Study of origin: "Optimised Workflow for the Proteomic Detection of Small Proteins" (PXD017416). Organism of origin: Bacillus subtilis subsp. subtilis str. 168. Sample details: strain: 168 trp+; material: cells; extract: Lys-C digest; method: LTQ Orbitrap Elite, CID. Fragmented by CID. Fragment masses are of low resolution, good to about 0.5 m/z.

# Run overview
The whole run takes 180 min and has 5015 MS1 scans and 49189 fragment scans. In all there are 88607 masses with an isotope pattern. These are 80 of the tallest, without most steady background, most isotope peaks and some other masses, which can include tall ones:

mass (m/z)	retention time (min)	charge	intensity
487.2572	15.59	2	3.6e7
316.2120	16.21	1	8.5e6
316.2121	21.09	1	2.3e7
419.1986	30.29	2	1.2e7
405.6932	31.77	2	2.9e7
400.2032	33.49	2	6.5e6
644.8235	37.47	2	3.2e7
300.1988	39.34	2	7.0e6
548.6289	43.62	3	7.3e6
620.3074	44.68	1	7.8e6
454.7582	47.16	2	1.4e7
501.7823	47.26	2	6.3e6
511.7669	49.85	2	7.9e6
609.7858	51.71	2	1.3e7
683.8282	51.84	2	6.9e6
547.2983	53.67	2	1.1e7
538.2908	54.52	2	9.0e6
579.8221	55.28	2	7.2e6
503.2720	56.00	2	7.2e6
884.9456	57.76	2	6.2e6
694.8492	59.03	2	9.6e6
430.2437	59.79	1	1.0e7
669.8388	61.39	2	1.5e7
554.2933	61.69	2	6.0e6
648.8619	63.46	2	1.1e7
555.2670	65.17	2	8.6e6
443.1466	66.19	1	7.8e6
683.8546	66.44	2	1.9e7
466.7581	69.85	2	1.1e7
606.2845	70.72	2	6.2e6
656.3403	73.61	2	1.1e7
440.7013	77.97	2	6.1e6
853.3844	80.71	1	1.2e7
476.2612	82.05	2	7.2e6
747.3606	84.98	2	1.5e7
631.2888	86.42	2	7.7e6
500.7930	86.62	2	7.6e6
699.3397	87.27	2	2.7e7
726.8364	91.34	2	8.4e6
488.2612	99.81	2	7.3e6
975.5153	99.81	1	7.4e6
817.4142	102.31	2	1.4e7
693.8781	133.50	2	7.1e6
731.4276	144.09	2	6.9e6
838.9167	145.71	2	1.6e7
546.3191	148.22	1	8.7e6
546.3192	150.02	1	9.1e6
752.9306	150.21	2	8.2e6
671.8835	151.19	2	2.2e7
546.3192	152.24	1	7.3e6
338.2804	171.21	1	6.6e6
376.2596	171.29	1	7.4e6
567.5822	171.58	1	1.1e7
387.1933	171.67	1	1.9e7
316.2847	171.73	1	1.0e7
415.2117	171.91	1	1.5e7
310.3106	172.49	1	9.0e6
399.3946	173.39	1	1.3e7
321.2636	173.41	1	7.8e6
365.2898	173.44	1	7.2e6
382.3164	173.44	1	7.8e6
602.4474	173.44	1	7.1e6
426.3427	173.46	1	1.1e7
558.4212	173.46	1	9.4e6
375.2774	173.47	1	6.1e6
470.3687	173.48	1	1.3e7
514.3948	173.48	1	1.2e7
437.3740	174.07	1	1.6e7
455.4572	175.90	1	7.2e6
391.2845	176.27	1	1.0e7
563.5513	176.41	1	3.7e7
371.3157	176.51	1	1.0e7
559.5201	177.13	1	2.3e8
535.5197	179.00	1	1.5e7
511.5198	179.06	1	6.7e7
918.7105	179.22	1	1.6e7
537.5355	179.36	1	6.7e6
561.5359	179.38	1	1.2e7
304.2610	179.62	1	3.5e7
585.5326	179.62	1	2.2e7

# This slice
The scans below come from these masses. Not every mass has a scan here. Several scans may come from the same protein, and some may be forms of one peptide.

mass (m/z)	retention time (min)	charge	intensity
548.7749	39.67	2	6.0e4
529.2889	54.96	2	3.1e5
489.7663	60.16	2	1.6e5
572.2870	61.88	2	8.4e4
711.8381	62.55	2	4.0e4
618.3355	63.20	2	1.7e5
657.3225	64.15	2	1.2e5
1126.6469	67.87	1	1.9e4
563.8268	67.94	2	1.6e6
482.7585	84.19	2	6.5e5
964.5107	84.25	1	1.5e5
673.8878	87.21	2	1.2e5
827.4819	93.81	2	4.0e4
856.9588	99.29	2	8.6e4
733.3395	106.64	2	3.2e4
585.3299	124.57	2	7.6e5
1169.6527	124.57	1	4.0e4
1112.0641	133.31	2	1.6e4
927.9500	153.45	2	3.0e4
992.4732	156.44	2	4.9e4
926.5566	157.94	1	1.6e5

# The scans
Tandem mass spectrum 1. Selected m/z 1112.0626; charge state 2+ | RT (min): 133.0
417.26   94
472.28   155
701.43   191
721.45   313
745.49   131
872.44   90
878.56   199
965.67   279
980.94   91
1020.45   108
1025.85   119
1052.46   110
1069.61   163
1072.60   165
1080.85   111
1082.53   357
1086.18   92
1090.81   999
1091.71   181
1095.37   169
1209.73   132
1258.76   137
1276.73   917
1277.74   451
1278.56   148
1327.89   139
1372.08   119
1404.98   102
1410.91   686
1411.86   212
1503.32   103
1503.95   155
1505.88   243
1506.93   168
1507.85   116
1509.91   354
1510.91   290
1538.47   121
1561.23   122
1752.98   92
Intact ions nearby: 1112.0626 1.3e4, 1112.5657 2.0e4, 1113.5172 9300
Peak labels: 721.45 (y7); 965.67 (y9); 1276.73 (y12); 1404.98 (y13); 1505.88 (y14); 472.28 (b4); 1258.76 (b11); 701.43 (b6-NH3); 1277.74 (y12 isotope); 1506.93 (y14 isotope)
Top hit: [Carbamyl]-EIADFVTKPVDEDGIAYAVK 0.40; alternatively another sequence or form 0.60
Source protein: Putative phosphatase YkrA (ykrA, Q45494), if the peptide is right

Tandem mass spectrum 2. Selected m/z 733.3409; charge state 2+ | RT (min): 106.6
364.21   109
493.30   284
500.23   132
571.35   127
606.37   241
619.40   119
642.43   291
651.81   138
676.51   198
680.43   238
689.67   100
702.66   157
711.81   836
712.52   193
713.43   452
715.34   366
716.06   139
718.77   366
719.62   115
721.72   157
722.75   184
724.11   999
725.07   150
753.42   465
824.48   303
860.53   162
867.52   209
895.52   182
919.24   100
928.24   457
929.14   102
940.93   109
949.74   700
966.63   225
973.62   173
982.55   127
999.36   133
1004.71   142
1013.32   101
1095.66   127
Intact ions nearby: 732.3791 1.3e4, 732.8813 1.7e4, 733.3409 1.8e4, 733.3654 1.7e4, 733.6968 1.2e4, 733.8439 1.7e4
Peak labels: 364.21 (y3); 493.30 (y4); 606.37 (y5); 753.42 (y6); 824.48 (y7); 895.52 (y8); 966.63 (y9); 1095.66 (y10); 676.51 (y12++); 500.23 (b4); 571.35 (b5); 642.43 (b6); 713.43 (b7); 860.53 (b8); 973.62 (b9); 724.11 (p-H2O++)
Top hit: [Carbamyl]-AQQEAAAFLEGC[Carbamidomethyl]K 0.85; alternatively another sequence or form 0.15
Source protein: Sirohydrochlorin ferrochelatase (sirB, O34632)

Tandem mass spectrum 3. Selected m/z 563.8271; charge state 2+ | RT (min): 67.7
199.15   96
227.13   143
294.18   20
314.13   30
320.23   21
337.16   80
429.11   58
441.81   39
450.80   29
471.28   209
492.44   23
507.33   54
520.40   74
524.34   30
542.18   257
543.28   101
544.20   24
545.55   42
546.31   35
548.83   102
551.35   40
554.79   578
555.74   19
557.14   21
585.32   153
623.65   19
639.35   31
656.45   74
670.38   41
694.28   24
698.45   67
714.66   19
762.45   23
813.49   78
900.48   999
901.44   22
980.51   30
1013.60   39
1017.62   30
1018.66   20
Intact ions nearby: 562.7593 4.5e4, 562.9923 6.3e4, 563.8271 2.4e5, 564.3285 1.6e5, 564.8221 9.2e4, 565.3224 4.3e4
Peak labels: 471.28 (y4); 585.32 (y5); 698.45 (y6); 813.49 (y7); 900.48 (y8); 450.80 (y8++); 1013.60 (y9); 507.33 (y9++); 227.13 (b2); 314.13 (b3); 429.11 (b4); 542.18 (b5); 656.45 (b6); 980.51 (b9); 524.34 (b5-H2O); 639.35 (b6-NH3); 199.15 (a2); 554.79 (p-H2O++); 543.28 (b5 isotope); 901.44 (y8 isotope)
Top hit: ILSDLNPNIK 0.99
Source protein: Uncharacterized protein YxkC (yxkC, P94356)

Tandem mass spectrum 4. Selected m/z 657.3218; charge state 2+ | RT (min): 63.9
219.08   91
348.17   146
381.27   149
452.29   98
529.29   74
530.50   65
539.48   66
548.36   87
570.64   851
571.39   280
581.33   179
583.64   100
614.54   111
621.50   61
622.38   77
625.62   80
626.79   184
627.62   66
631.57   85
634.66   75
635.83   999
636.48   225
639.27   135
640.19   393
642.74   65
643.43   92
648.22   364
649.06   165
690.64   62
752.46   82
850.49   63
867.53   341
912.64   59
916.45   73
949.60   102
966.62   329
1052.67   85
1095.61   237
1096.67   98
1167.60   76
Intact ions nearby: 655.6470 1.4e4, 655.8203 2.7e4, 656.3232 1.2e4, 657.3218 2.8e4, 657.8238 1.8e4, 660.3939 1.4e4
Peak labels: 381.27 (y3); 452.29 (y4); 581.33 (y5); 752.46 (y6); 867.53 (y7); 966.62 (y8); 1095.61 (y9); 548.36 (y9++); 219.08 (b2); 348.17 (b3); 1167.60 (b10); 850.49 (y7-NH3); 949.60 (y8-NH3); 539.48 (y9-H2O++); 916.45 (b8-NH3); 648.22 (p-H2O++); 1096.67 (y9 isotope)
Top hit: AFEVDK[Carbamyl]EAYAK 0.90
Source protein: Uncharacterized protein YxkC (yxkC, P94356)

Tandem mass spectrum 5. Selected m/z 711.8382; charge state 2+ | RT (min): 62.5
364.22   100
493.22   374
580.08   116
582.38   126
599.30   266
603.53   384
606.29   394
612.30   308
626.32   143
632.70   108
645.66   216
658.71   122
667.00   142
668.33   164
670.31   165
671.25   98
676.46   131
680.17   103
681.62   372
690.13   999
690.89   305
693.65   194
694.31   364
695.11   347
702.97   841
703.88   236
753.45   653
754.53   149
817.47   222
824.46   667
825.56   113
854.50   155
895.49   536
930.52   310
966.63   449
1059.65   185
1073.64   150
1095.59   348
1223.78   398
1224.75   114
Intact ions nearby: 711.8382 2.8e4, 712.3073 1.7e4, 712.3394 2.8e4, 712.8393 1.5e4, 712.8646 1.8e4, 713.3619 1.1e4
Compared with scan 2, this peptide measures about 43.01 Da lighter. Shared peaks include scan 2's y4, y5, y6, y7, y8, y9, y10 and y12++. Moved by the same mass: that scan's b6 to 599.30, b7 to 670.31, b8 to 817.47, b9 to 930.52.
Peak labels: 364.22 (y3); 493.22 (y4); 606.29 (y5); 753.45 (y6); 824.46 (y7); 895.49 (y8); 966.63 (y9); 1095.59 (y10); 1223.78 (y11); 612.30 (y11++); 676.46 (y12++); 599.30 (b6); 670.31 (b7); 817.47 (b8); 930.52 (b9); 1059.65 (b10); 582.38 (b6-NH3); 702.97 (p-H2O++); 754.53 (y6 isotope); 825.56 (y7 isotope); 1224.75 (y11 isotope)
Top hit: AQQEAAAFLEGC[Carbamidomethyl]K 0.99
Source protein: Sirohydrochlorin ferrochelatase (sirB, O34632)

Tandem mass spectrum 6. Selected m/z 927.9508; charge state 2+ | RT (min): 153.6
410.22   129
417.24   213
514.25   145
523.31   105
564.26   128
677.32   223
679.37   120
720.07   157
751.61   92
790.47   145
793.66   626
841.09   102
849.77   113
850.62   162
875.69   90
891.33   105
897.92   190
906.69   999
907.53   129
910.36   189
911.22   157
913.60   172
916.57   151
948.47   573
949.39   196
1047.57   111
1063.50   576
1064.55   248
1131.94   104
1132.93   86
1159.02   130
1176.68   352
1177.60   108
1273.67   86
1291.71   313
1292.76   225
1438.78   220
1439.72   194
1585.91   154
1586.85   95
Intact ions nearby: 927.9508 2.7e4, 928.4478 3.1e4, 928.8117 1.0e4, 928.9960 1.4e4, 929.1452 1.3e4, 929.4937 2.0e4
Peak labels: 514.25 (y4); 677.32 (y5); 790.47 (y6); 891.33 (y7); 948.47 (y8); 1063.50 (y9); 1176.68 (y10); 1291.71 (y11); 720.07 (y12++); 1585.91 (y13); 793.66 (y13++); 417.24 (b3); 564.26 (b4); 679.37 (b5); 523.31 (y9-H2O++); 1273.67 (y11-H2O); 841.09 (y14-H2O++); 1047.57 (b9-H2O); 1438.78 (y12 or b12-H2O); 949.39 (y8 isotope); 1064.55 (y9 isotope); 1177.60 (y10 isotope); 1292.76 (y11 isotope); 1586.85 (y13 isotope)
Top hit: [Carbamyl]-LIFFDIDGTIYDHDK 0.85; alternatively another sequence or form 0.15
Source protein: Putative phosphatase YkrA (ykrA, Q45494)

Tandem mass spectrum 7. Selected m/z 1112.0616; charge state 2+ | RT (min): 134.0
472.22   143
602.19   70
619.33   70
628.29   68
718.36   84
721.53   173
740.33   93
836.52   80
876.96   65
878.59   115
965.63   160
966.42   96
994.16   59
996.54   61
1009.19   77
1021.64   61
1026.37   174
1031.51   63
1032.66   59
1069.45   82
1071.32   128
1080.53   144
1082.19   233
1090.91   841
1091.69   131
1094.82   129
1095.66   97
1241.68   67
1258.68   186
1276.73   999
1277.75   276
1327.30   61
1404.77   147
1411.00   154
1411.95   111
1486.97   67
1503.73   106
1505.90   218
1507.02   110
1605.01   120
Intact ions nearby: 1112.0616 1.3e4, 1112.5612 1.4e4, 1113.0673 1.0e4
Peak labels: 721.53 (y7); 836.52 (y8); 965.63 (y9); 1080.53 (y10); 1276.73 (y12); 1404.77 (y13); 1505.90 (y14); 1605.01 (y15); 1026.37 (y19++); 472.22 (b4); 619.33 (b5); 718.36 (b6); 1258.68 (b11); 1241.68 (b11-NH3); 1277.75 (y12 isotope); 1507.02 (y14 isotope)
Top hit: [Carbamyl]-EIADFVTKPVDEDGIAYAVK 0.85; alternatively another sequence or form 0.15
Source protein: Putative phosphatase YkrA (ykrA, Q45494)

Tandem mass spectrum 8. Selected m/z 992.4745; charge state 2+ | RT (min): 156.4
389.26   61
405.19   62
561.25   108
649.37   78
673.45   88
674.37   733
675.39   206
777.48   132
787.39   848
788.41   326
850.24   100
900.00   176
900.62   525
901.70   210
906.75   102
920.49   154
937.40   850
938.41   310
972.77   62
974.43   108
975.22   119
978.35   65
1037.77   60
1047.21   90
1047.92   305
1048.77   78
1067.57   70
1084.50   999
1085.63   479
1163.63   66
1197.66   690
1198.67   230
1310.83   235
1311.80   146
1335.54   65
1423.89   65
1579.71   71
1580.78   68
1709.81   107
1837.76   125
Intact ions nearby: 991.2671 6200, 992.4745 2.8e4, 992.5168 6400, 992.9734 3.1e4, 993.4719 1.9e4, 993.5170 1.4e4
Peak labels: 649.37 (y5); 777.48 (y6); 937.40 (y7); 1084.50 (y8); 1197.66 (y9); 1310.83 (y10); 1423.89 (y11); 850.24 (y13++); 906.75 (y14++); 561.25 (b4); 674.37 (b5); 787.39 (b6); 900.62 (b7); 1047.92 (b8); 1335.54 (b10); 1579.71 (b12); 1837.76 (b14); 920.49 (y7-NH3); 1067.57 (y8-NH3); 675.39 (b5 isotope); 788.41 (b6 isotope); 901.70 (b7 isotope); 938.41 (y7 isotope); 1048.77 (b8 isotope); 1085.63 (y8 isotope); 1198.67 (y9 isotope); 1311.80 (y10 isotope); 1580.78 (b12 isotope)
Top hit: [Carbamyl]-EIFQLLLFC[Carbamidomethyl]QDEEEK 0.90
Source protein: Putative phosphatase YkrA (ykrA, Q45494)

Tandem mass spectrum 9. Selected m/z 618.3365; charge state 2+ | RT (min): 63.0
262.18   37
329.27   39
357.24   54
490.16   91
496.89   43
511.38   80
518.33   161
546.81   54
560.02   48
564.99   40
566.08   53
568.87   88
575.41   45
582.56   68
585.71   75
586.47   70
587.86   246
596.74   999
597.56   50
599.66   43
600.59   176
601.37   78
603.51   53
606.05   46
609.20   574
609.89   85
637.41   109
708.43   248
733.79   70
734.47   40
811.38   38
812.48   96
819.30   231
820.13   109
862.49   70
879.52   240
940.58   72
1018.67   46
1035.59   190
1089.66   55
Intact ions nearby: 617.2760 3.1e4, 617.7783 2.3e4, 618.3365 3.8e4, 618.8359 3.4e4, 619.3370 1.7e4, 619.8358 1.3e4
Peak labels: 262.18 (y2); 637.41 (y5); 708.43 (y6); 879.52 (y7); 1035.59 (y9); 518.33 (y9++); 568.87 (y10++); 357.24 (b4); 1089.66 (b10); 862.49 (y7-NH3); 1018.67 (y9-NH3); 511.38 (b5-NH3); 329.27 (a4); 490.16 (y4 or y8++); 609.20 (p-H2O++)
Top hit: VTGVK[Carbamyl]AFEVDK 0.90
Source protein: Uncharacterized protein YxkC (yxkC, P94356)

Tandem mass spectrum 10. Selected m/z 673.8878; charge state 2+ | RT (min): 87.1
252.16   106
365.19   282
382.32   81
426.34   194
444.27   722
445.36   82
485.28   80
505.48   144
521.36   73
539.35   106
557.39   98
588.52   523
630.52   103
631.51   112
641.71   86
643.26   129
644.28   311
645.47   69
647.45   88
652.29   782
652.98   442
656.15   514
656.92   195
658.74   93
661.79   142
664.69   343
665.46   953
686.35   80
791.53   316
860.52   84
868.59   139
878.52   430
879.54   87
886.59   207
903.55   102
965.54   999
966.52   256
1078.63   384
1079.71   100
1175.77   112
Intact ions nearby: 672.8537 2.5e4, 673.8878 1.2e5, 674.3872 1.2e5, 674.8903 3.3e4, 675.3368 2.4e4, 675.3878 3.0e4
Peak labels: 444.27 (y4); 557.39 (y5); 644.28 (y6); 791.53 (y7); 878.52 (y8); 965.54 (y9); 1078.63 (y10); 1175.77 (y11); 588.52 (y11++); 382.32 (b3); 903.55 (b8); 426.34 (y4-H2O); 860.52 (y8-H2O); 252.16 (b2-NH3); 365.19 (b3-NH3); 686.35 (b6-NH3); 539.35 (b5-NH3 or y5-H2O); 664.69 (p-H2O++); 445.36 (y4 isotope); 645.47 (y6 isotope); 879.54 (y8 isotope); 966.52 (y9 isotope); 1079.71 (y10 isotope)
Top hit: [Carbamyl]-KPISSFSIPTVK 0.85; alternatively K[Carbamyl]PISSFSIPTVK 0.05
Source protein: Uncharacterized protein YxkC (yxkC, P94356)

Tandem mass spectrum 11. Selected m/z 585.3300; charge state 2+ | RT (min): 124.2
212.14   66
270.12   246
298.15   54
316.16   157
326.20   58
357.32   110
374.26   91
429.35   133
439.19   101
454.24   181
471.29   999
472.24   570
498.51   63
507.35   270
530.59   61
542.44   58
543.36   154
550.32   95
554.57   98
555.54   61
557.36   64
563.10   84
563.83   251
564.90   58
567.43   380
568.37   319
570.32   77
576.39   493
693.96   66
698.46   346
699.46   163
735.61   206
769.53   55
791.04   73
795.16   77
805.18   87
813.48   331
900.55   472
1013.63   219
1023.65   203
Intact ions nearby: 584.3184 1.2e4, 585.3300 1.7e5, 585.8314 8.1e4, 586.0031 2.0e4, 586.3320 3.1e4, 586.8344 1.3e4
Relative to scan 3, the neutral mass is about 43.01 Da heavier. Recurring here: scan 3's y4, y6, y7, y8, y9 and y9++. Moved by the same mass: that scan's b2 to 270.12, b3 to 357.32, b9 to 1023.65.
Peak labels: 374.26 (y3); 471.29 (y4); 698.46 (y6); 813.48 (y7); 900.55 (y8); 1013.63 (y9); 507.35 (y9++); 270.12 (b2); 357.32 (b3); 1023.65 (b9); 498.51 (y9-H2O++); 454.24 (b4-H2O); 567.43 (b5-H2O); 557.36 (a5); 576.39 (p-H2O++)
Top hit: [Carbamyl]-ILSDLNPNIK 0.90
Source protein: Uncharacterized protein YxkC (yxkC, P94356)

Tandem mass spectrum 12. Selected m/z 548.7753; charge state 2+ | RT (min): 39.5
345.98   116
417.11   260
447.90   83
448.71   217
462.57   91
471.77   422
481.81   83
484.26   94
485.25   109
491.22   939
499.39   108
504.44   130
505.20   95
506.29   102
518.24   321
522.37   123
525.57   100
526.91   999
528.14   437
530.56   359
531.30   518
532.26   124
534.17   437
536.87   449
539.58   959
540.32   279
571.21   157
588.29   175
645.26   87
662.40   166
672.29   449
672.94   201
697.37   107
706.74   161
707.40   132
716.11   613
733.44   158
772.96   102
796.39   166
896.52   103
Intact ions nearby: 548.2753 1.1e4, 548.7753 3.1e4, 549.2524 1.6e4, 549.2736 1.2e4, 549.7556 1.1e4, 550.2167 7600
Peak labels: 491.22 (y4); 662.40 (y5); 733.44 (y6); 896.52 (y7); 484.26 (y8++); 588.29 (b5-H2O); 417.11 (b4-H2O or y3-NH3); 645.26 (b6-H2O or y5-NH3); 539.58 (p-H2O++)
Top hit: EAYAK[Carbamyl]GTWK 0.90
Source protein: Uncharacterized protein YxkC (yxkC, P94356)

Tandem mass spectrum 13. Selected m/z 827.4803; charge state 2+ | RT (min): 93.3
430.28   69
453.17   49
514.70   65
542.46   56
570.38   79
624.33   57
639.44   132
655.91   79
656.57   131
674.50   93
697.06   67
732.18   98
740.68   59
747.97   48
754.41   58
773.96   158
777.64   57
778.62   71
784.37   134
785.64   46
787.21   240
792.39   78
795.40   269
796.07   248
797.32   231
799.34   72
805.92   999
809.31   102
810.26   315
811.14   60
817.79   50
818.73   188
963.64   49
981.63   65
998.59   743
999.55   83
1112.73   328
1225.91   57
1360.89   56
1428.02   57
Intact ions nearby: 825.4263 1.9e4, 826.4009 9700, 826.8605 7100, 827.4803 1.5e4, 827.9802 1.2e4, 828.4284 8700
Against scan 3, this peptide measures about 527.31 Da heavier. Recurring here: that scan's b5. Shifted by that mass: scan 3's y4 to 998.59 (y9 here), y5 to 1112.73 (y10 here), y6 to 1225.91 (y11 here).
Peak labels: 674.50 (y6); 998.59 (y9); 1112.73 (y10); 1225.91 (y11); 542.46 (b5); 981.63 (y9-NH3); 639.44 (b6-NH3); 963.64 (b9-NH3); 656.57 (b6 or y6-H2O); 818.73 (p-H2O++); 999.55 (y9 isotope)
Top hit: ILSDLNPNIK[Carbamyl]VTGVK 0.85; alternatively another sequence or form 0.15
Source protein: Uncharacterized protein YxkC (yxkC, P94356)

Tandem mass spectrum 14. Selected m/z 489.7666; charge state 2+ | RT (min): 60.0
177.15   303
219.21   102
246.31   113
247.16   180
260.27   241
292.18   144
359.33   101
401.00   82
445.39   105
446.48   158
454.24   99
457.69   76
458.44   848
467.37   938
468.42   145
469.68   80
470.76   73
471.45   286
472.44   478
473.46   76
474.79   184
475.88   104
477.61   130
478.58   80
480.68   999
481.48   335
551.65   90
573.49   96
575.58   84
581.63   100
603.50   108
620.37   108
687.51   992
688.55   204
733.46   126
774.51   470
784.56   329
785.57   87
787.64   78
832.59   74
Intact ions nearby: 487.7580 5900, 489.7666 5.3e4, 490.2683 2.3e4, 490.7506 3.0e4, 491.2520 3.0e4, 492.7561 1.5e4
Peak labels: 246.31 (y2); 359.33 (y3); 458.44 (y4); 573.49 (y5); 687.51 (y6); 774.51 (y7); 292.18 (b2); 620.37 (b5); 733.46 (b6); 832.59 (b7); 177.15 (a1); 480.68 (p-H2O++); 688.55 (y6 isotope)
Top hit: [Carbamidomethyl]-FSNDVIVK 0.75; alternatively another sequence or form 0.25
Source protein: Uncharacterized protein YxkC (yxkC, P94356), if the peptide is right

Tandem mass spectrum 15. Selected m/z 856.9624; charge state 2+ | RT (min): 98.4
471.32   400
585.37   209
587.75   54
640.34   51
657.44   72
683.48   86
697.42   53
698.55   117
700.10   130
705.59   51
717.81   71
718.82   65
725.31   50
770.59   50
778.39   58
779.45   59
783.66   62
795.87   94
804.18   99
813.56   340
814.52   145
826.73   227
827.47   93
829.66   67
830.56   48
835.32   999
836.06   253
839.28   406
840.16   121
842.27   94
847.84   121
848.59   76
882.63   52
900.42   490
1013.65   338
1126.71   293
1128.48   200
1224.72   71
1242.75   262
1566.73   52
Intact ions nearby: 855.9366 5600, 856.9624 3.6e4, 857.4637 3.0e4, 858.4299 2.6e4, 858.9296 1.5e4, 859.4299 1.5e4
Peak labels: 471.32 (y4); 585.37 (y5); 698.55 (y6); 813.56 (y7); 900.42 (y8); 1013.65 (y9); 1126.71 (y10); 1128.48 (b10); 1242.75 (b11); 1566.73 (b14); 640.34 (y11-H2O++); 683.48 (b6-NH3); 1224.72 (b11-H2O); 847.84 (p-H2O++); 814.52 (y7 isotope)
Top hit: VDNSK[Carbamyl]ILSDLNPNIK 0.50; alternatively [Carbamyl]-VDNSKILSDLNPNIK 0.40
Source protein: Uncharacterized protein YxkC (yxkC, P94356)

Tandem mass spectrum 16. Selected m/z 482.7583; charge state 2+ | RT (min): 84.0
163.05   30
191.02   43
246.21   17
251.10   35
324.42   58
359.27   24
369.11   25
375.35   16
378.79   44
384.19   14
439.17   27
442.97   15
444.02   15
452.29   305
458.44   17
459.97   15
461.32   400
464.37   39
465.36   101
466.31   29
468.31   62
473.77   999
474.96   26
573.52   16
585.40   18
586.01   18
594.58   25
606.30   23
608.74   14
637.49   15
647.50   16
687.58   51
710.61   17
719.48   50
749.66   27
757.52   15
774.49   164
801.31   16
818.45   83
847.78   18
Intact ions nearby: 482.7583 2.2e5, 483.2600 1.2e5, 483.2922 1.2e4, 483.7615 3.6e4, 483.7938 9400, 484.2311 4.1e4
Peak labels: 246.21 (y2); 359.27 (y3); 687.58 (y6); 774.49 (y7); 191.02 (b1); 606.30 (b5); 719.48 (b6); 818.45 (b7); 378.79 (y7-H2O++); 163.05 (a1); 473.77 (p-H2O++)
Top hit: [Carbamyl]-FSNDVIVK 0.85; alternatively another sequence or form 0.15
Source protein: Uncharacterized protein YxkC (yxkC, P94356)

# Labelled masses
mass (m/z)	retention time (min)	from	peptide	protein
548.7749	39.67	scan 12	EAYAK[Carbamyl]GTWK	yxkC
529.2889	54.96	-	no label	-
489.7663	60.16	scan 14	[Carbamidomethyl]-FSNDVIVK (uncertain)	yxkC, if the peptide is right
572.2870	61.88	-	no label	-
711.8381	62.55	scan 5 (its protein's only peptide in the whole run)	AQQEAAAFLEGC[Carbamidomethyl]K	sirB (rests on one peptide)
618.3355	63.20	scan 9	VTGVK[Carbamyl]AFEVDK	yxkC
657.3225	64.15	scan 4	AFEVDK[Carbamyl]EAYAK	yxkC
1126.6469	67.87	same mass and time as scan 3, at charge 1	ILSDLNPNIK	yxkC
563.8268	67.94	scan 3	ILSDLNPNIK	yxkC
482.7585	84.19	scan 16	[Carbamyl]-FSNDVIVK	yxkC
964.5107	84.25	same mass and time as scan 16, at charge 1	[Carbamyl]-FSNDVIVK	yxkC
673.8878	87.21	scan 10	[Carbamyl]-KPISSFSIPTVK (site uncertain)	yxkC
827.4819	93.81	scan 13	ILSDLNPNIK[Carbamyl]VTGVK	yxkC
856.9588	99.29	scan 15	VDNSK[Carbamyl]ILSDLNPNIK (site uncertain)	yxkC
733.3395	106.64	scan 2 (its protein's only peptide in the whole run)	[Carbamyl]-AQQEAAAFLEGC[Carbamidomethyl]K	sirB (rests on one peptide)
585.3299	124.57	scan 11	[Carbamyl]-ILSDLNPNIK	yxkC
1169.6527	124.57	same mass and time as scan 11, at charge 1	[Carbamyl]-ILSDLNPNIK	yxkC
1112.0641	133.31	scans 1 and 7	[Carbamyl]-EIADFVTKPVDEDGIAYAVK	ykrA
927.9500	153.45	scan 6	[Carbamyl]-LIFFDIDGTIYDHDK	ykrA
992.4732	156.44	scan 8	[Carbamyl]-EIFQLLLFC[Carbamidomethyl]QDEEEK	ykrA
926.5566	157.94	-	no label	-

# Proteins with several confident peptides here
- Scans 3, 4, 9, 10, 11, 12, 13, 15 and 16: 8 peptides of Uncharacterized protein YxkC (yxkC, P94356). These scans cover residues 98-109, 134-168 and 171-178 of its 180 residues. Scan 14 may belong here too.
- Scans 6, 7 and 8: 3 peptides of Putative phosphatase YkrA (ykrA, Q45494). These scans cover residues 5-19, 142-156 and 232-251 of its 257 residues. Scan 1 may belong here too.